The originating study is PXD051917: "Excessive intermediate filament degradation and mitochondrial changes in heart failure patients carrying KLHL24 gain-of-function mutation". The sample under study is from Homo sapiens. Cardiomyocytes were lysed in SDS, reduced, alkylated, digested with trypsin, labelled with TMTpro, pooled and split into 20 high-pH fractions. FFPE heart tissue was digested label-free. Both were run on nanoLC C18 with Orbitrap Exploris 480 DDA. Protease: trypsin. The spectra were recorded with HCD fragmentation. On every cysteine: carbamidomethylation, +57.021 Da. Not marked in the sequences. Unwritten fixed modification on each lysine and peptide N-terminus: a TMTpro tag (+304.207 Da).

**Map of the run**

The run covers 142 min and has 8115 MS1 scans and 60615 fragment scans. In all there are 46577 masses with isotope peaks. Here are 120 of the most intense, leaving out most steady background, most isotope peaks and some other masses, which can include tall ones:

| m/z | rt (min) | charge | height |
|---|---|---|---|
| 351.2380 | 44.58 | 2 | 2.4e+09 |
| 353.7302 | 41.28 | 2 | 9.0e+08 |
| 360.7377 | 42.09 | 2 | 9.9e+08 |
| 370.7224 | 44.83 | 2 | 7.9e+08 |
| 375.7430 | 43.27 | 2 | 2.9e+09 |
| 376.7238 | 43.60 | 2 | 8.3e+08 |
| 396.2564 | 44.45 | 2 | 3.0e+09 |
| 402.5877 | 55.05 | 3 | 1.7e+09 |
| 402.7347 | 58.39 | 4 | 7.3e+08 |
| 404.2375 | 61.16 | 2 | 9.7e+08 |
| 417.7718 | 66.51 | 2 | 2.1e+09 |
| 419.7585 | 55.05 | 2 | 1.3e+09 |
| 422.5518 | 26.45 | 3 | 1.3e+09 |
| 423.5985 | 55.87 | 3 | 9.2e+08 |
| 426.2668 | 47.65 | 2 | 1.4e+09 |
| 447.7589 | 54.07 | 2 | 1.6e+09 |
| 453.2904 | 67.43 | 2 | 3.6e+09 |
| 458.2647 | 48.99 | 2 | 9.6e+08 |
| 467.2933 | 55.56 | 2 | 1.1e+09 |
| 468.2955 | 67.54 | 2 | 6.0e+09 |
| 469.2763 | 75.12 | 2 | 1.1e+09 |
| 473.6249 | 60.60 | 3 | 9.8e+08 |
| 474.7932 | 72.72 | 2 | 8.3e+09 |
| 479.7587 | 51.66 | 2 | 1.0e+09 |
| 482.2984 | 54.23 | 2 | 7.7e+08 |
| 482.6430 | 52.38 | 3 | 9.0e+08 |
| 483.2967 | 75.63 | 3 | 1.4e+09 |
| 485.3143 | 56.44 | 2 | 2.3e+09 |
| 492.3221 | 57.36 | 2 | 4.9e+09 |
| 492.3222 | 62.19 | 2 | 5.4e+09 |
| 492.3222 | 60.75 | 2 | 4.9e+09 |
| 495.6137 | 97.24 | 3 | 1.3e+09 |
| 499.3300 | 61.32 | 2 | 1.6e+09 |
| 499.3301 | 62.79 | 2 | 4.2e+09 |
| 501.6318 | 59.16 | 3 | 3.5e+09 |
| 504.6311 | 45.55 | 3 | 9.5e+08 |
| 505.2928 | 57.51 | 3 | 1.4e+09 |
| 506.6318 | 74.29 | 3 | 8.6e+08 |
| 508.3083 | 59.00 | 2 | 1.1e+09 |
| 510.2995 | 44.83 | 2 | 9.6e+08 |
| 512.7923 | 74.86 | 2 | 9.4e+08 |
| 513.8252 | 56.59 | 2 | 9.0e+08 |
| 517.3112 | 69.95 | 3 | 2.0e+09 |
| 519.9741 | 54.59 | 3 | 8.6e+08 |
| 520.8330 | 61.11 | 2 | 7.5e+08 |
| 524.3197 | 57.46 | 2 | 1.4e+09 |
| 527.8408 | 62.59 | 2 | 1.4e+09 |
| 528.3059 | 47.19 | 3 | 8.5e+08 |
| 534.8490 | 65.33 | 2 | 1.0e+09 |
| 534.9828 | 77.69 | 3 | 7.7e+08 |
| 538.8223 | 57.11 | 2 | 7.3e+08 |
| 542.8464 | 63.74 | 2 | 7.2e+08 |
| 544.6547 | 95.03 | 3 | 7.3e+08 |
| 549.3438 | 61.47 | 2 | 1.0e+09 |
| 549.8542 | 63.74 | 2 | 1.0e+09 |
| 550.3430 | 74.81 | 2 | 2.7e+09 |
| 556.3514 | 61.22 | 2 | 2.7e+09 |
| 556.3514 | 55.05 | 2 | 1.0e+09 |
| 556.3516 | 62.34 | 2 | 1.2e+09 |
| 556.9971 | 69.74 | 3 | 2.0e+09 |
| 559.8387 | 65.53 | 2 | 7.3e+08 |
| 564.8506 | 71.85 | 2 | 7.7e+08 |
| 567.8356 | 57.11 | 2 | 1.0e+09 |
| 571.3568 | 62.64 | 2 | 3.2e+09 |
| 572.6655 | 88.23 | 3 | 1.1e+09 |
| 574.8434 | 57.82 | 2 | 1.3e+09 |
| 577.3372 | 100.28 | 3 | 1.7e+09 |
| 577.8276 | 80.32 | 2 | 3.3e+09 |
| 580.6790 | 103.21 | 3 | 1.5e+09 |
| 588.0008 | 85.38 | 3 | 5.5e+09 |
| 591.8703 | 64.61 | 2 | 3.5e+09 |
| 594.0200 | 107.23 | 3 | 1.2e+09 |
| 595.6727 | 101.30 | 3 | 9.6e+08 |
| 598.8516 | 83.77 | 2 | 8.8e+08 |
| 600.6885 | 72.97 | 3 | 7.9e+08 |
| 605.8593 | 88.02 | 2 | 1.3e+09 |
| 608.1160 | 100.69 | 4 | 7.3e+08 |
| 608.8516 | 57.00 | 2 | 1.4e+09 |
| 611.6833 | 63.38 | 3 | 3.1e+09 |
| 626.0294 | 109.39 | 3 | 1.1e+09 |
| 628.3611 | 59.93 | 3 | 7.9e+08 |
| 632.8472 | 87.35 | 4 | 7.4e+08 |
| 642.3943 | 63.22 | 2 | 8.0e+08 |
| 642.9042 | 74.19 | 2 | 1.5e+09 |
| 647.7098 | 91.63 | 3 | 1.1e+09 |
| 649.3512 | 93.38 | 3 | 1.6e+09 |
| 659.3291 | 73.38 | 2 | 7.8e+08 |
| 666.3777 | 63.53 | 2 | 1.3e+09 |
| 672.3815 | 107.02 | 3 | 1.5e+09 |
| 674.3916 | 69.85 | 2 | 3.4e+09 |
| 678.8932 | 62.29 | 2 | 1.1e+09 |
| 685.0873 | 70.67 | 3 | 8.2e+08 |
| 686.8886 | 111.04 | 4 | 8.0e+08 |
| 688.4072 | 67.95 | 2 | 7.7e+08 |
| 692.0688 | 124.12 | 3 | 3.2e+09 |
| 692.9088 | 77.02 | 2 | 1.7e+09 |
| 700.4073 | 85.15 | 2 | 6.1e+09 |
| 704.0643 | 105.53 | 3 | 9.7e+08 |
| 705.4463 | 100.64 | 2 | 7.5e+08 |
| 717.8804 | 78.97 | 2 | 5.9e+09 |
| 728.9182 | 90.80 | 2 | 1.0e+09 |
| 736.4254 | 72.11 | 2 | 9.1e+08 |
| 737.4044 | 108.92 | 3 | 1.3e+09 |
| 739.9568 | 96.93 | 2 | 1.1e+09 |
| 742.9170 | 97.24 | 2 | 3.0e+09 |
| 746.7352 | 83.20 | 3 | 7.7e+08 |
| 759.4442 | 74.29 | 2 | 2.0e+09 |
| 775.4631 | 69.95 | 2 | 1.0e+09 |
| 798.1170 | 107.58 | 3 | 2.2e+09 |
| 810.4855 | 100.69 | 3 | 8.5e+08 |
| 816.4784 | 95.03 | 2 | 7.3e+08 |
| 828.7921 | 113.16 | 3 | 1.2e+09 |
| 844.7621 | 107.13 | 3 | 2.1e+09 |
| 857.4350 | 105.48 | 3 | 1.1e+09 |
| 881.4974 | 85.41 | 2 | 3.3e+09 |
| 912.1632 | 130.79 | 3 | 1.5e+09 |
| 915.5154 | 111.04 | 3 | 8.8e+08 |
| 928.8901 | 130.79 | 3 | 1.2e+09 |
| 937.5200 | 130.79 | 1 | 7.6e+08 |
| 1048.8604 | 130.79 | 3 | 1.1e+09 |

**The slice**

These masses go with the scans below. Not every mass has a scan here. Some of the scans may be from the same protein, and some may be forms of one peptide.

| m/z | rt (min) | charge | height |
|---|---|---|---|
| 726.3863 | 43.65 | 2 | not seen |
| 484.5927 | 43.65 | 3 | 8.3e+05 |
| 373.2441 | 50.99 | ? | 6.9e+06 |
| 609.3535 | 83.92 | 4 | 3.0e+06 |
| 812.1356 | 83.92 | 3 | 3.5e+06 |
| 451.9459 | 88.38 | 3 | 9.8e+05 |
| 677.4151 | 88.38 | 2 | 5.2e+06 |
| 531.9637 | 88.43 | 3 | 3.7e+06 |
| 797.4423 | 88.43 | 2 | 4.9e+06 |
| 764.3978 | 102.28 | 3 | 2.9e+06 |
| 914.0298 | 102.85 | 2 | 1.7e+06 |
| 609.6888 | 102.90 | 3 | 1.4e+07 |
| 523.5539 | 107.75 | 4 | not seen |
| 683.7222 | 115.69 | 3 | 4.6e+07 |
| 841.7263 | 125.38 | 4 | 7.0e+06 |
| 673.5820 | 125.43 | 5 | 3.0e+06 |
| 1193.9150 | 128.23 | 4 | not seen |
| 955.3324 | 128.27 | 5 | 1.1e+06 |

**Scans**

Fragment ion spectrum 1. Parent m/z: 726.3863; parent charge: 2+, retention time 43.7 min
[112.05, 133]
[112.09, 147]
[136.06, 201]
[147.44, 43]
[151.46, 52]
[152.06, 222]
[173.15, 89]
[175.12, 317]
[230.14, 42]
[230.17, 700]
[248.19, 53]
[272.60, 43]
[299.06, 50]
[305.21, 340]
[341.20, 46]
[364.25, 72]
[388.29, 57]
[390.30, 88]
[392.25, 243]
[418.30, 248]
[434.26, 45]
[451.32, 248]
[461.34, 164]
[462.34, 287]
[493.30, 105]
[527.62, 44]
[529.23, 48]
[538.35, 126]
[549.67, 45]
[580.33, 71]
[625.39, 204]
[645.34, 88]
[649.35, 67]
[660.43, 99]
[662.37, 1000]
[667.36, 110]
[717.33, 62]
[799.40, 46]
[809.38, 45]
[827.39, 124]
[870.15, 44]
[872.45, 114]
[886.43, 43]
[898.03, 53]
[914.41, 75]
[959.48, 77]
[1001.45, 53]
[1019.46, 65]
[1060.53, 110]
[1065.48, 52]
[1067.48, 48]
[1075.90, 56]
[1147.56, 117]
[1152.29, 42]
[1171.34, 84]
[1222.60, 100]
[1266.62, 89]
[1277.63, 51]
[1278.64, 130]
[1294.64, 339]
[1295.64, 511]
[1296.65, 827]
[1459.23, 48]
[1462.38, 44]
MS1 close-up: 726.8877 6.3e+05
Candidates, best first:
1) STSSCSSK 99%
What each peak is:
* 305.21 = whole tag
* 364.25 = a1
* 392.25 = b1
* 451.32 = y1
* 493.30 = b2
* 538.35 = y2
* 580.33 = b3
* 625.39 = y3
* 649.35 = b4-H2O
* 667.36 = b4
* 799.40 = a5
* 809.38 = b5-H2O
* 827.39 = b5
* 872.45 = y5
* 959.48 = y6
* 1001.45 = b7
* 1060.53 = y7

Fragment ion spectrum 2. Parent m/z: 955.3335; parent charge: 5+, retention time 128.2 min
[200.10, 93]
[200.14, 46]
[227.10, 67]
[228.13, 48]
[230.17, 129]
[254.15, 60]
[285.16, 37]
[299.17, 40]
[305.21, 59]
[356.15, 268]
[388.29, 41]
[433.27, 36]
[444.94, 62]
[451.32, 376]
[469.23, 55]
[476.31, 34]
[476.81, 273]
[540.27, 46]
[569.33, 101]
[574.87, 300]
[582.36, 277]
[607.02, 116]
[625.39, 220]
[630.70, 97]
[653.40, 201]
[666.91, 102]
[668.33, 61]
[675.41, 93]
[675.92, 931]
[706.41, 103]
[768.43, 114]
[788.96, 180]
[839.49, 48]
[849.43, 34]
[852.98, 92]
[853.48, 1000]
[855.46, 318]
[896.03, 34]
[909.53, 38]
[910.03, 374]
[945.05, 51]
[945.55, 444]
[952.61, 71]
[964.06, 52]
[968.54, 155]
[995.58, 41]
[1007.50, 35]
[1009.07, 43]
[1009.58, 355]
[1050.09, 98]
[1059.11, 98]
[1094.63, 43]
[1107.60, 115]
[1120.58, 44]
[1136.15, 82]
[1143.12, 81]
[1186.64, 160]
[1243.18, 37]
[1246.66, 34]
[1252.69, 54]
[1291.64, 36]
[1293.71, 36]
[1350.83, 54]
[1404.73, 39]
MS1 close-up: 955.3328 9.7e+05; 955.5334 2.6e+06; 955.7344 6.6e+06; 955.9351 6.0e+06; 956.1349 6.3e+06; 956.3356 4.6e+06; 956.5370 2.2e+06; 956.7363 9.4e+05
Candidates, best first:
1) QSKPVTTPEEIAQVATISANGDKEIGNIISDAMK 99%
What each peak is:
* 200.10 = internal AQ
* 200.14 = internal QV-CO
* 227.10 = internal PE
* 228.13 = internal QV
* 285.16 = internal IGN
* 299.17 = internal AQV
* 305.21 = whole tag
* 356.15 = internal PEE
* 433.27 = b1
* 451.32 = y1
* 469.23 = internal PEEI
* 476.81 = b3++
* 540.27 = internal PEEIA
* 574.87 = b5++
* 582.36 = y2
* 625.39 = b6++
* 653.40 = y3
* 666.91 = b7-H2O++
* 668.33 = internal PEEIAQ
* 675.92 = b7++
* 768.43 = y4
* 788.96 = b9++
* 853.48 = b10++
* 855.46 = y5
* 910.03 = b11++
* 945.55 = b12++
* 952.61 = b3
* 964.06 = y12++
* 968.54 = y6
* 1009.58 = b13++
* 1050.09 = y14++
* 1059.11 = b14++
* 1094.63 = b15++
* 1136.15 = b16-H2O++
* 1252.69 = y9
* 1350.83 = b7

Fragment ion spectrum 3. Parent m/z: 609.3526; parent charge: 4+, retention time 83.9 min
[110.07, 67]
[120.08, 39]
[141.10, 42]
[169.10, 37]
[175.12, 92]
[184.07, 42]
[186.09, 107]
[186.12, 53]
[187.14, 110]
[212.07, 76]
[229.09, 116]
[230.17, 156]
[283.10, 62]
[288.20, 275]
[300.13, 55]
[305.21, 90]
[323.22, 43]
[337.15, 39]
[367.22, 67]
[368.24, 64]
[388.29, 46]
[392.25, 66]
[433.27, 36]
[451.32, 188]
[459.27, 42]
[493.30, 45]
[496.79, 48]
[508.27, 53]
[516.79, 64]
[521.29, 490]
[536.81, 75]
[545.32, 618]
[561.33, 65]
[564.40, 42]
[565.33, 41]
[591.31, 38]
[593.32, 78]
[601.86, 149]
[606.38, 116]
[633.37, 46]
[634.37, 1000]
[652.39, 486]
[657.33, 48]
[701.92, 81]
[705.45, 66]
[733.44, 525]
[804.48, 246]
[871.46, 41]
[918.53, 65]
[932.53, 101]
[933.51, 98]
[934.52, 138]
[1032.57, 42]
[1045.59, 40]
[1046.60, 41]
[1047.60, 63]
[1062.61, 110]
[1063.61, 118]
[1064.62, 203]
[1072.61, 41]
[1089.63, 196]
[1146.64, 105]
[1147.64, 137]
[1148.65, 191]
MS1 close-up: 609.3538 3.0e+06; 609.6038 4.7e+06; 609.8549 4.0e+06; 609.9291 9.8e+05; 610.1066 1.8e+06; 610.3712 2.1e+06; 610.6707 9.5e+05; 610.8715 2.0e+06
Candidates, best first:
1) SELVANNVTLPAGEQRK 99%
What each peak is:
* 141.10 = internal PA-CO
* 169.10 = internal PA
* 186.09 = internal AN
* 229.09 = internal NN
* 300.13 = internal ANN
* 305.21 = whole tag
* 368.24 = y3++
* 392.25 = b1
* 451.32 = y1
* 493.30 = a2
* 496.79 = y6++
* 521.29 = b2
* 536.81 = y7-NH3++
* 545.32 = y7++
* 601.86 = y8++
* 606.38 = a3
* 634.37 = b3
* 652.39 = y9++
* 701.92 = y10++
* 705.45 = a4
* 733.44 = b4
* 804.48 = b5
* 918.53 = b6
* 1032.57 = b7
* 1072.61 = y7-NH3
* 1089.63 = y7

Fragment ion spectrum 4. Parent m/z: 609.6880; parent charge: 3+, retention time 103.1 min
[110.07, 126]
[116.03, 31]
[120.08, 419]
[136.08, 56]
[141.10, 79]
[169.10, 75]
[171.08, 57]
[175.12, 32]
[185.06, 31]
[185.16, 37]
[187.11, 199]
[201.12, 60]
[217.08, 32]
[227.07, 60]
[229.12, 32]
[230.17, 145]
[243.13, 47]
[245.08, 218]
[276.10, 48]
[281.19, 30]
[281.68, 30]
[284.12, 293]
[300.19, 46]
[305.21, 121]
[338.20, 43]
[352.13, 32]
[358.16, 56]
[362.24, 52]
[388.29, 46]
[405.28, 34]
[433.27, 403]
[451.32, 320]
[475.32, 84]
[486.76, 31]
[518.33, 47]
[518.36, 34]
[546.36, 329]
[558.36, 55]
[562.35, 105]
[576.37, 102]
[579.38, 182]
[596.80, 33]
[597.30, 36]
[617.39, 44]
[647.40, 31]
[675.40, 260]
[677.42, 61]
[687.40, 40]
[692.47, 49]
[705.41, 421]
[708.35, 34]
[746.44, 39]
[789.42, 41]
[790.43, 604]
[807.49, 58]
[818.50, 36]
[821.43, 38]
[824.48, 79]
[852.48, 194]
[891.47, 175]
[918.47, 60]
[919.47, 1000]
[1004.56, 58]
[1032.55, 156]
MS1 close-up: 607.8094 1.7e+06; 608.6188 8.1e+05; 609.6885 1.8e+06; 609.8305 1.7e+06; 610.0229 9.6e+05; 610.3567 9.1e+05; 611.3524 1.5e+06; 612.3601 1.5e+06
Candidates, best first:
1) GLTEFPADLQK 99%
What each peak is:
* 120.08 = immonium F
* 281.68 = y2-NH3++
* 284.12 = internal PAD
* 305.21 = whole tag
* 362.24 = b1
* 451.32 = y1
* 475.32 = b2
* 558.36 = b3-H2O
* 562.35 = y2-NH3
* 576.37 = b3
* 579.38 = y2
* 677.42 = a4
* 687.40 = b4-H2O
* 692.47 = y3
* 705.41 = b4
* 807.49 = y4
* 824.48 = a5
* 852.48 = b5

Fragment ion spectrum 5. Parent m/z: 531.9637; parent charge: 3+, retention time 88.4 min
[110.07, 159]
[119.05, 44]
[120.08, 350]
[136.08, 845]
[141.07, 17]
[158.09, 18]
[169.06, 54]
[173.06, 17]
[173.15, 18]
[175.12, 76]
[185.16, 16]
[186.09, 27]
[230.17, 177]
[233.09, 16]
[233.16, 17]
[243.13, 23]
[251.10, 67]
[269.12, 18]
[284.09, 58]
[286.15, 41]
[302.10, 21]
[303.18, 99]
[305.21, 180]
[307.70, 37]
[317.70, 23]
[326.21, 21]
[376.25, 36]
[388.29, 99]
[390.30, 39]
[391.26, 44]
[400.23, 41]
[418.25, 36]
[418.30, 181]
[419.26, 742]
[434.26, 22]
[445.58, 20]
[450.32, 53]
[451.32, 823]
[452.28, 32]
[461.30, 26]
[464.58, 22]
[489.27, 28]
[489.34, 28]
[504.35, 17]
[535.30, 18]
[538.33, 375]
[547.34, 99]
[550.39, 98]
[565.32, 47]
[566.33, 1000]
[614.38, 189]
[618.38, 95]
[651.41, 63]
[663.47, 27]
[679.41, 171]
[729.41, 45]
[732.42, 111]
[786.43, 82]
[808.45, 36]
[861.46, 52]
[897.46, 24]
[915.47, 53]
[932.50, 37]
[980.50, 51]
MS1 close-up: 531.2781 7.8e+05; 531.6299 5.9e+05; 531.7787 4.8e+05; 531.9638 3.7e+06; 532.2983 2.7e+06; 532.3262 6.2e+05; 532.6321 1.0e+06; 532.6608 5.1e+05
Candidates, best first:
1) NFIEGDYK 99%
What each peak is:
* 120.08 = immonium F
* 136.08 = immonium Y
* 173.06 = internal GD
* 243.13 = internal IE
* 284.09 = internal EGD-H2O
* 302.10 = internal EGD
* 305.21 = whole tag
* 307.70 = y2++
* 391.26 = a1
* 419.26 = b1
* 451.32 = y1
* 538.33 = a2
* 566.33 = b2
* 614.38 = y2
* 651.41 = a3
* 679.41 = b3
* 729.41 = y3
* 786.43 = y4
* 808.45 = b4
* 897.46 = y5-H2O
* 915.47 = y5
* 980.50 = b6
Probably co-isolated: IEANEALVK, charge 3, m/z 532.33; its peaks: b2 547.34, y2 550.39, b3 618.38, y3 663.47, b4 732.42, b5 861.46, b6 932.50

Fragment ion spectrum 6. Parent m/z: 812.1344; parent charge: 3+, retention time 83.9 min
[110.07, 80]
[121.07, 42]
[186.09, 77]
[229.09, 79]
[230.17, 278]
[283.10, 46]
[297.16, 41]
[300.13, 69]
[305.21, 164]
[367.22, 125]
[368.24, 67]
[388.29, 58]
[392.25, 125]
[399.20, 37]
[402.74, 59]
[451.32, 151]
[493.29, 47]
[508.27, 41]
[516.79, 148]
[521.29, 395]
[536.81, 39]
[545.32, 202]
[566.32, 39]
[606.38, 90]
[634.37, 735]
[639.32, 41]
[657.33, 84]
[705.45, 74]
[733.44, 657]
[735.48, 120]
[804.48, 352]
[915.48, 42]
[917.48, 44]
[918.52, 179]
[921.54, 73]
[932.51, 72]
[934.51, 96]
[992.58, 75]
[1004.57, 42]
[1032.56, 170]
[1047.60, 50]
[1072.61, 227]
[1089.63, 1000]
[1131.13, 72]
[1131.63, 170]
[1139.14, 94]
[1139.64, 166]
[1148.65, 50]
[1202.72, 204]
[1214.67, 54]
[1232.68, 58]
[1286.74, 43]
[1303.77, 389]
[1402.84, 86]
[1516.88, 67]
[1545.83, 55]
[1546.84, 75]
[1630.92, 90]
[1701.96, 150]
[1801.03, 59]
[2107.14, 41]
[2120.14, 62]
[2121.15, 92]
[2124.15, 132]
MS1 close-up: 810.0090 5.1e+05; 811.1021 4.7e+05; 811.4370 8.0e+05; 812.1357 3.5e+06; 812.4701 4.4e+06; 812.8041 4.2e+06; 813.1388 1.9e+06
Same neutral mass as scan 3, at another charge and at about the same time. The peaks in common include scan 3's b4, b5, b6, b7, y1, y3++, y7 and y7++.
Candidates, best first:
1) SELVANNVTLPAGEQRK 99%
What each peak is:
* 186.09 = internal AN
* 229.09 = internal NN
* 300.13 = internal ANN
* 305.21 = whole tag
* 368.24 = y3++
* 392.25 = b1
* 399.20 = internal VANN
* 451.32 = y1
* 493.29 = a2
* 521.29 = b2
* 536.81 = y7-NH3++
* 545.32 = y7++
* 606.38 = a3
* 634.37 = b3
* 639.32 = internal PAGEQR
* 705.45 = a4
* 733.44 = b4
* 735.48 = y3
* 804.48 = b5
* 918.52 = b6
* 921.54 = y5
* 992.58 = y6
* 1004.57 = a7
* 1032.56 = b7
* 1072.61 = y7-NH3
* 1089.63 = y7
* 1131.63 = b8
* 1202.72 = y8
* 1214.67 = b9-H2O
* 1232.68 = b9
* 1286.74 = y9-NH3
* 1303.77 = y9
* 1402.84 = y10
* 1516.88 = y11
* 1630.92 = y12
* 1701.96 = y13
* 1801.03 = y14

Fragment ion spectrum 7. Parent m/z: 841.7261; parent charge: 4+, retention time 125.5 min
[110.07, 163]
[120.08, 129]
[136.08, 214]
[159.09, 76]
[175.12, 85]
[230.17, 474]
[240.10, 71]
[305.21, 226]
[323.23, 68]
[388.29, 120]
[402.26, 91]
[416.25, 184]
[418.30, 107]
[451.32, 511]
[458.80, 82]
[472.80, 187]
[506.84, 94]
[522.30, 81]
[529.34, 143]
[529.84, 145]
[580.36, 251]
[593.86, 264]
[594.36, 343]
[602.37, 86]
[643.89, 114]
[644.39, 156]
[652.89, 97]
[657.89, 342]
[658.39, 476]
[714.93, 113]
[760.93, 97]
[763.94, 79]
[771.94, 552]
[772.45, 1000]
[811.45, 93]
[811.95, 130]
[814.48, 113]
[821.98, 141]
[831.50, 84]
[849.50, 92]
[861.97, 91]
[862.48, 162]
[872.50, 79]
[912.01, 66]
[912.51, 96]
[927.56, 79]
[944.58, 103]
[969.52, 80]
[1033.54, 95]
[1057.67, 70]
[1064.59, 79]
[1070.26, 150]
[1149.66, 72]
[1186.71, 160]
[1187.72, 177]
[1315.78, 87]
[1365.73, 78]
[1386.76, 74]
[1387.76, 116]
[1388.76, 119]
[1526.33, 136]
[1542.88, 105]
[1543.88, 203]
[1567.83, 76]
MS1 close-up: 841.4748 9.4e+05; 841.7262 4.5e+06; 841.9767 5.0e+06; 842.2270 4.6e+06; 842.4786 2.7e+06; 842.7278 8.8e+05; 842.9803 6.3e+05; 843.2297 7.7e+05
Candidates, best first:
1) RIQEIIEQLDVTTSEYEKEK 99%
What each peak is:
* 136.08 = immonium Y
* 305.21 = whole tag
* 416.25 = b4++
* 451.32 = y1
* 472.80 = b5++
* 506.84 = y3++
* 529.34 = b6++
* 529.84 = b6++ 13C
* 580.36 = y2
* 593.86 = b7++
* 594.36 = b7++ 13C
* 652.89 = y5++
* 657.89 = b8++
* 658.39 = b8++ 13C
* 760.93 = y7++
* 771.94 = b10++
* 772.45 = b10++ 13C
* 811.45 = y8++
* 811.95 = y8++ 13C
* 814.48 = b4-NH3
* 831.50 = b4
* 861.97 = y9++
* 862.48 = y9++ 13C
* 927.56 = b5-NH3
* 944.58 = b5
* 1057.67 = b6
* 1186.71 = b7
* 1187.72 = b7 13C
* 1542.88 = b10

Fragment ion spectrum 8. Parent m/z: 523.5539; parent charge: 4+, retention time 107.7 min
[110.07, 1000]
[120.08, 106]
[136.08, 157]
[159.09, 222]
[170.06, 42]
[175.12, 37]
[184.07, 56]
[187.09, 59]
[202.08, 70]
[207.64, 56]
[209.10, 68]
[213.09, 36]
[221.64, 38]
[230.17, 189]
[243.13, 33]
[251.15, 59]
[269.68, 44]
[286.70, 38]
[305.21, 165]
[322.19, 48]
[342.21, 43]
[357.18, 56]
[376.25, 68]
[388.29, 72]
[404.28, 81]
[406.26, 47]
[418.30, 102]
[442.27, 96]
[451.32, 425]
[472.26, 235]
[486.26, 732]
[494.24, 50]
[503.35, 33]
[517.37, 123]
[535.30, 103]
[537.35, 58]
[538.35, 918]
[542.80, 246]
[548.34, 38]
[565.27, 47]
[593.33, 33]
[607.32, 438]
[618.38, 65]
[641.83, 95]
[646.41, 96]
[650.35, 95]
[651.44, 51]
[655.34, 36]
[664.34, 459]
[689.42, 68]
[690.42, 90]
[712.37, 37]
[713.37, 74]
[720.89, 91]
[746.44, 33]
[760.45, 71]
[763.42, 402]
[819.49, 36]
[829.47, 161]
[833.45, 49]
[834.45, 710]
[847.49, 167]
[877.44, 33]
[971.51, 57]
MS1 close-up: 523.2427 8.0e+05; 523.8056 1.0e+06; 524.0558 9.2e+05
Candidates, best first:
1) TELDAHLENLLSK 99%
What each peak is:
* 110.07 = immonium H
* 209.10 = internal AH
* 243.13 = internal EL
* 251.15 = internal HL
* 269.68 = y2++
* 305.21 = whole tag
* 322.19 = internal AHL
* 357.18 = internal LEN
* 406.26 = b1
* 451.32 = y1
* 486.26 = b6++
* 494.24 = internal HLEN
* 535.30 = b2
* 538.35 = y2
* 542.80 = b7++
* 607.32 = b8++
* 651.44 = y3
* 655.34 = b9-H2O++
* 664.34 = b9++
* 712.37 = b10-NH3++
* 720.89 = b10++
* 763.42 = b4
* 834.45 = b5
* 971.51 = b6

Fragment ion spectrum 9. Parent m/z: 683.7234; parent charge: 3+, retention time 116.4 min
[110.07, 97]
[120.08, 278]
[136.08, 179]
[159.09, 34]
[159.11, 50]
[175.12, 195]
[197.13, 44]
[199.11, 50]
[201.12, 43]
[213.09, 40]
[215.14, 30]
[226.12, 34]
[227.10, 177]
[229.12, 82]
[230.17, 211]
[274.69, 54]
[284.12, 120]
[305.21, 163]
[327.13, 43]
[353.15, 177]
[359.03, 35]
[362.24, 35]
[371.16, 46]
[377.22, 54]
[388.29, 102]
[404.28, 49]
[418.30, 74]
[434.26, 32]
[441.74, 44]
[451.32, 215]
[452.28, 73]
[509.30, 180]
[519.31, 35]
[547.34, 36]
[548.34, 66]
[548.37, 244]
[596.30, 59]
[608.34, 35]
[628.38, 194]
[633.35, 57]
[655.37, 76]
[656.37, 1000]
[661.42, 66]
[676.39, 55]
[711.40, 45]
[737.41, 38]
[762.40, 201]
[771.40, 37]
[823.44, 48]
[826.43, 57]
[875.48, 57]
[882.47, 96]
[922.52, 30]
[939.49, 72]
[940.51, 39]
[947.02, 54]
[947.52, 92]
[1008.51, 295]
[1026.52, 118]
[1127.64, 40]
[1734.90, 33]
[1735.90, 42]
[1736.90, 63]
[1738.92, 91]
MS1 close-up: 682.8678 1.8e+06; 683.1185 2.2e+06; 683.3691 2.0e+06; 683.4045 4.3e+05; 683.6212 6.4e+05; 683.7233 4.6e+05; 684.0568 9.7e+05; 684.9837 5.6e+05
Candidates, best first:
1) IEEFVYEKLDR 90%
What each peak is:
* 120.08 = immonium F
* 136.08 = immonium Y
* 175.12 = y1
* 305.21 = whole tag
* 418.30 = b1
* 547.34 = b2
* 676.39 = b3
* 922.52 = b5
* 1127.64 = y6

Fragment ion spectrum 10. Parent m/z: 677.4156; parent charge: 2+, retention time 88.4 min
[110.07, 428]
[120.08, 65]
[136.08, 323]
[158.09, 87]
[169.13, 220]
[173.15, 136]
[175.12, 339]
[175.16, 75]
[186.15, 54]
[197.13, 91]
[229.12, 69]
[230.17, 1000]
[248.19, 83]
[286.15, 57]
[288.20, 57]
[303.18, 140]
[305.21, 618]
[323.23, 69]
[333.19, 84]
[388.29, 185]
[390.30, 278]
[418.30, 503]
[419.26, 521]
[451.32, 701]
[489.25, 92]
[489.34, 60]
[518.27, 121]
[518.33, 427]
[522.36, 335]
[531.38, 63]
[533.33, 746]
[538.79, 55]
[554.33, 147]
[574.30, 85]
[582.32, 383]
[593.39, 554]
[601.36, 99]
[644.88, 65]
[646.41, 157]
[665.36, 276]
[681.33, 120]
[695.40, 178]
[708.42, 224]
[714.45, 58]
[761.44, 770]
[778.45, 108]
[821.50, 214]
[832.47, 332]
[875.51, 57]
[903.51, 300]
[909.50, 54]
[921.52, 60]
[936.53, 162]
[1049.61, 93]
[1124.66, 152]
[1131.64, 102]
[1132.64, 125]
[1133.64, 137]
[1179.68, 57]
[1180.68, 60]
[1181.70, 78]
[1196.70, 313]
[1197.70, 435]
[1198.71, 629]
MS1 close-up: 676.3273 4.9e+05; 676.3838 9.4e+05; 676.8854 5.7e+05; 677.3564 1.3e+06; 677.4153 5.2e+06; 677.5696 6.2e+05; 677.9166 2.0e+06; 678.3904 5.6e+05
Candidates, best first:
1) LDLDAAK 99%
What each peak is:
* 305.21 = whole tag
* 390.30 = a1
* 418.30 = b1
* 451.32 = y1
* 522.36 = y2
* 533.33 = b2
* 593.39 = y3
* 646.41 = b3
* 708.42 = y4
* 761.44 = b4
* 821.50 = y5
* 832.47 = b5
* 875.51 = a6
* 903.51 = b6
* 936.53 = y6

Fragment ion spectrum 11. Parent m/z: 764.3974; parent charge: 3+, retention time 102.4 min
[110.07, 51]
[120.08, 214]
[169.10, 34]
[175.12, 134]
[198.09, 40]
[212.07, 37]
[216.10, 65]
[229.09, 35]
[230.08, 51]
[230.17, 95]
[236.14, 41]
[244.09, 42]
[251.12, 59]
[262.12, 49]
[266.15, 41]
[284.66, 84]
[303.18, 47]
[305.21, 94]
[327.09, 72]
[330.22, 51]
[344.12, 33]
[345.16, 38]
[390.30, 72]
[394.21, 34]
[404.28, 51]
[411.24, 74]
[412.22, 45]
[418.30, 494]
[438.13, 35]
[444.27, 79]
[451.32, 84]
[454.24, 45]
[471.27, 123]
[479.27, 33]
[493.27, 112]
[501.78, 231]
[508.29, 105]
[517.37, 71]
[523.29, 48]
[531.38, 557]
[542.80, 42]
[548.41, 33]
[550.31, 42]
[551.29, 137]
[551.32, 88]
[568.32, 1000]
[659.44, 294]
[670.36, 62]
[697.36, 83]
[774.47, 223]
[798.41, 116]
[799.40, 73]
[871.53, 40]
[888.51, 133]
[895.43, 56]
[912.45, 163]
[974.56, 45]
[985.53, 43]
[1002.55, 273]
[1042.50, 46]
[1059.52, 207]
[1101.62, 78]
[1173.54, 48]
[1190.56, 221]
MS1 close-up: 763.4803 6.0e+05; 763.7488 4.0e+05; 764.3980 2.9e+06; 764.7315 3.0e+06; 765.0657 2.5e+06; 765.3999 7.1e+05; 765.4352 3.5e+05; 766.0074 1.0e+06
Candidates, best first:
1) LLQDNNVMFNTEPPAGAR 99%
What each peak is:
* 120.08 = immonium F
* 169.10 = internal PA
* 175.12 = y1
* 198.09 = internal NT-H2O
* 216.10 = internal NT
* 229.09 = internal NN
* 230.08 = internal DN
* 236.14 = y5++
* 244.09 = internal QD
* 262.12 = internal FN
* 266.15 = internal PPA
* 284.66 = y6++
* 303.18 = y3
* 305.21 = whole tag
* 344.12 = internal DNN
* 390.30 = a1
* 394.21 = internal PPAGA
* 418.30 = b1
* 454.24 = y5-NH3
* 471.27 = y5
* 531.38 = b2
* 551.29 = y6-NH3
* 568.32 = y6
* 659.44 = b3
* 697.36 = y7
* 774.47 = b4
* 798.41 = y8
* 888.51 = b5
* 895.43 = y9-NH3
* 912.45 = y9
* 974.56 = a6
* 985.53 = b6-NH3
* 1002.55 = b6
* 1042.50 = y10-NH3
* 1059.52 = y10
* 1101.62 = b7
* 1173.54 = y11-NH3
* 1190.56 = y11

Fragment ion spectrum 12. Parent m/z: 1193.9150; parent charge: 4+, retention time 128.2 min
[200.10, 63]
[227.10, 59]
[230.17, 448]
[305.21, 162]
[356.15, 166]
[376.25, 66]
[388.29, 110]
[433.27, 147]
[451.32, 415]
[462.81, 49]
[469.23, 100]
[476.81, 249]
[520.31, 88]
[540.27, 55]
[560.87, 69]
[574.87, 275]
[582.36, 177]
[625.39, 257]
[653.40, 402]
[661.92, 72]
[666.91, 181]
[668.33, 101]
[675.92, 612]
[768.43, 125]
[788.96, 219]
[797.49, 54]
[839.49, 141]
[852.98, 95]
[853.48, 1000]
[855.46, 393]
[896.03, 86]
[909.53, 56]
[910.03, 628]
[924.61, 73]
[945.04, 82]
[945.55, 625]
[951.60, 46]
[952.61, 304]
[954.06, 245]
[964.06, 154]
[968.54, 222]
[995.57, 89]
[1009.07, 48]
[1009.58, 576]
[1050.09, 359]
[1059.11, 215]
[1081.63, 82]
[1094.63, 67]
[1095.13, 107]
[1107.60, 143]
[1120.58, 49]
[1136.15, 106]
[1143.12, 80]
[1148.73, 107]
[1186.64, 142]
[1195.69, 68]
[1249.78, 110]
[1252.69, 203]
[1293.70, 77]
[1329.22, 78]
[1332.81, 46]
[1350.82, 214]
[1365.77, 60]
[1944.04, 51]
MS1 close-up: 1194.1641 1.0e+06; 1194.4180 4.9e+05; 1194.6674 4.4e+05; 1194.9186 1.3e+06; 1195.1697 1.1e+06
Same neutral mass as scan 2, at another charge and at about the same time. Recurring here: that scan's y2, y3, y4, y5, y6, y9, y12++ and y14++.
Candidates, best first:
1) QSKPVTTPEEIAQVATISANGDKEIGNIISDAMK 99%
What each peak is:
* 200.10 = internal AQ
* 227.10 = internal PE
* 305.21 = whole tag
* 356.15 = internal PEE
* 433.27 = b1
* 451.32 = y1
* 469.23 = internal PEEI
* 476.81 = b3++
* 520.31 = b2
* 540.27 = internal PEEIA
* 574.87 = b5++
* 582.36 = y2
* 625.39 = b6++
* 653.40 = y3
* 666.91 = b7-H2O++
* 668.33 = internal PEEIAQ
* 675.92 = b7++
* 768.43 = y4
* 788.96 = b9++
* 853.48 = b10++
* 855.46 = y5
* 910.03 = b11++
* 924.61 = a3
* 945.55 = b12++
* 952.61 = b3
* 964.06 = y12++
* 968.54 = y6
* 1009.58 = b13++
* 1050.09 = y14++
* 1059.11 = b14++
* 1081.63 = y7
* 1094.63 = b15++
* 1095.13 = b15++ 13C
* 1136.15 = b16-H2O++
* 1148.73 = b5
* 1249.78 = b6
* 1252.69 = y9
* 1332.81 = b7-H2O
* 1350.82 = b7
* 1365.77 = y10

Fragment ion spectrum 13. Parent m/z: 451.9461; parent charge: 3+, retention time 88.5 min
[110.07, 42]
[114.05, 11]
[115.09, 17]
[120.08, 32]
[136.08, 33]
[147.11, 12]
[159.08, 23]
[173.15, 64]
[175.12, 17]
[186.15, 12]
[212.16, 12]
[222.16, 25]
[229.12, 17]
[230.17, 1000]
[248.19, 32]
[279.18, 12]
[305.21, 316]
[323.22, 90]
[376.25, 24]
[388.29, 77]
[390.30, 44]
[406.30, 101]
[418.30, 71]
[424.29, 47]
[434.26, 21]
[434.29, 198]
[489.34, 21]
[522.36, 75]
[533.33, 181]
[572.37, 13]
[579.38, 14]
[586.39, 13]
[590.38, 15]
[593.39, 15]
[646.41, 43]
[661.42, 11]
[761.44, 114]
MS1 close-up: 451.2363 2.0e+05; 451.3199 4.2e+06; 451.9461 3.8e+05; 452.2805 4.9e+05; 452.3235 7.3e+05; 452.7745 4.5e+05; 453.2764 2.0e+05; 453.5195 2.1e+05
The same neutral mass as scan 10, at another charge and at about the same time. Recurring here: that scan's b1, b2, b3, b4, y2 and y3.
Candidates, best first:
1) LDLDAAK 98%
What each peak is:
* 305.21 = whole tag
* 390.30 = a1
* 418.30 = b1
* 434.29 = y1-NH3
* 522.36 = y2
* 533.33 = b2
* 593.39 = y3
* 646.41 = b3
* 761.44 = b4

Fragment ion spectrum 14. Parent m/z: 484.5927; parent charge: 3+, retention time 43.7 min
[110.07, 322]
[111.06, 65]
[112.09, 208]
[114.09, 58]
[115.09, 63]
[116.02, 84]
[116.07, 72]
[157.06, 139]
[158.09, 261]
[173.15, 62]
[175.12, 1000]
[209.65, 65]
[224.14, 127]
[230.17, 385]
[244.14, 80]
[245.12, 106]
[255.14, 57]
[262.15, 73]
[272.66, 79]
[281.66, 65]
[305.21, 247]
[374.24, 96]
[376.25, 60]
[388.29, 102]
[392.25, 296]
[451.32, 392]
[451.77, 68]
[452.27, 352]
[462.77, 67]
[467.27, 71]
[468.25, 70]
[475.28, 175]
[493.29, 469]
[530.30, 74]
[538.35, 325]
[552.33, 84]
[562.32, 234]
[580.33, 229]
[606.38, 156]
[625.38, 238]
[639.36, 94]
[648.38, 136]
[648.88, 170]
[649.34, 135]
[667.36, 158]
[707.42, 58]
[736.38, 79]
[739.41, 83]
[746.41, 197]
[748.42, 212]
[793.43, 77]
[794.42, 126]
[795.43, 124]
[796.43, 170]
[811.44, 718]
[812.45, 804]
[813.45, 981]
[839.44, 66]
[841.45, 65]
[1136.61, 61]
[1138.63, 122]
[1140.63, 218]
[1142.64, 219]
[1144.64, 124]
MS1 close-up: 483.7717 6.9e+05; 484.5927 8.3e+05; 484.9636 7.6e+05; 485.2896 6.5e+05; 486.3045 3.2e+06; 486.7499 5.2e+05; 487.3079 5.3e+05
The same neutral mass as scan 1, at another charge and at about the same time. Shared peaks include scan 1's b1, b2, b3, b4, y1, y2 and y3.
Candidates, best first:
1) STSSCSSK 99%
What each peak is:
* 305.21 = whole tag
* 392.25 = b1
* 451.32 = y1
* 475.28 = b2-H2O
* 493.29 = b2
* 538.35 = y2
* 552.33 = a3
* 562.32 = b3-H2O
* 580.33 = b3
* 625.38 = y3
* 639.36 = a4
* 649.34 = b4-H2O
* 667.36 = b4

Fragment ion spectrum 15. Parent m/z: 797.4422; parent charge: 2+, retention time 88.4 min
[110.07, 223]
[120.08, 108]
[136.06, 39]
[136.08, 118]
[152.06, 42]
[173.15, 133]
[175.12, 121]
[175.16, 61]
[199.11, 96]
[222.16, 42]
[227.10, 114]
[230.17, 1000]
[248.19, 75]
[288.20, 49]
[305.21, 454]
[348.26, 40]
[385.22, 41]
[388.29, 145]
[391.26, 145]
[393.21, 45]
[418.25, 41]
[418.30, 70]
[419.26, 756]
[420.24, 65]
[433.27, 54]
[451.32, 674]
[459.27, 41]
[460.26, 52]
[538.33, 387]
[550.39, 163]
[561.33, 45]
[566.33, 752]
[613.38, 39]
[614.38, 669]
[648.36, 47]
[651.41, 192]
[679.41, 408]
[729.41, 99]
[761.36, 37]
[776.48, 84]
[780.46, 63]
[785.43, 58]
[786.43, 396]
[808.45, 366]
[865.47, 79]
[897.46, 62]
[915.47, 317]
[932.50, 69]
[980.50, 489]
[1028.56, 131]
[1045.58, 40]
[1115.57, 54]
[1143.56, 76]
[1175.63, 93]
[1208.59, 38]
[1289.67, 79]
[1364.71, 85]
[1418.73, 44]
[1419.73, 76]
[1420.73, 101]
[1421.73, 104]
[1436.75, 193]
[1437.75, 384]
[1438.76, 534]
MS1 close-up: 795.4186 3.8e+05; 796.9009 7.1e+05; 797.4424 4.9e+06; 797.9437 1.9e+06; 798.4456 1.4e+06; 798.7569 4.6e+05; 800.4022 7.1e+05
The same neutral mass as scan 5, in a different charge state and at about the same time. Shared peaks include that scan's b3, b4, b6, y1, y2, y3, y4 and y5.
Candidates, best first:
1) NFIEGDYK 99%
What each peak is:
* 120.08 = immonium F
* 136.08 = immonium Y
* 305.21 = whole tag
* 391.26 = a1
* 419.26 = b1
* 451.32 = y1
* 538.33 = a2
* 566.33 = b2
* 614.38 = y2
* 651.41 = a3
* 679.41 = b3
* 729.41 = y3
* 780.46 = a4
* 786.43 = y4
* 808.45 = b4
* 865.47 = b5
* 897.46 = y5-H2O
* 915.47 = y5
* 980.50 = b6
* 1028.56 = y6
* 1115.57 = a7
* 1143.56 = b7
* 1175.63 = y7

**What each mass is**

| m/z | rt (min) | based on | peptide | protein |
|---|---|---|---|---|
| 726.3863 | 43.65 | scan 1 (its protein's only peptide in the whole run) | STSSCSSK | OSBPL3 (rests on one peptide) |
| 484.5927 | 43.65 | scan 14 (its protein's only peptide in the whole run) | STSSCSSK | OSBPL3 (rests on one peptide) |
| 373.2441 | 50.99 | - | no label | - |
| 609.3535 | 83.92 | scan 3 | SELVANNVTLPAGEQRK | TMPO |
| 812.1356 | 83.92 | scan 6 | SELVANNVTLPAGEQRK | TMPO |
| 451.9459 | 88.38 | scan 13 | LDLDAAK | SH3GLB1 |
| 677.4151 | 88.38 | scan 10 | LDLDAAK | SH3GLB1 |
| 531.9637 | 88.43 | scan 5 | NFIEGDYK | SH3GLB1 |
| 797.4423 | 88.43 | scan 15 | NFIEGDYK | SH3GLB1 |
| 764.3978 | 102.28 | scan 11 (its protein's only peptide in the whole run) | LLQDNNVMFNTEPPAGAR | RNF31 (rests on one peptide) |
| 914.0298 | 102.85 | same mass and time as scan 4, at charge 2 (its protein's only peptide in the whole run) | GLTEFPADLQK | LRRC57 (rests on one peptide) |
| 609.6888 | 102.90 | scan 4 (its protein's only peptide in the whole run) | GLTEFPADLQK | LRRC57 (rests on one peptide) |
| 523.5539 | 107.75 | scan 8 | TELDAHLENLLSK | SH3GLB1 |
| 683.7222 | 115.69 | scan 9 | IEEFVYEKLDR | SH3GLB1 |
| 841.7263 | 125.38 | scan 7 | RIQEIIEQLDVTTSEYEKEK | HSPD1 |
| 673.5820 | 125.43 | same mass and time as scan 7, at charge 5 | RIQEIIEQLDVTTSEYEKEK | HSPD1 |
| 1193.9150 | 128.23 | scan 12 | QSKPVTTPEEIAQVATISANGDKEIGNIISDAMK | HSPD1 |
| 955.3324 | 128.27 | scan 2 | QSKPVTTPEEIAQVATISANGDKEIGNIISDAMK | HSPD1 |

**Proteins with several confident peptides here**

- Scans 2, 7 and 12: 2 peptides of 60 kDa heat shock protein, mitochondrial (HSPD1, P10809). These scans cover residues 158-191 and 370-389 of its 573 residues.
- Scans 5, 8, 9, 10, 13 and 15: 4 peptides of Endophilin-B1 (SH3GLB1, Q9Y371). These scans cover residues 36-48, 75-85, 149-156 and 170-176 of its 365 residues.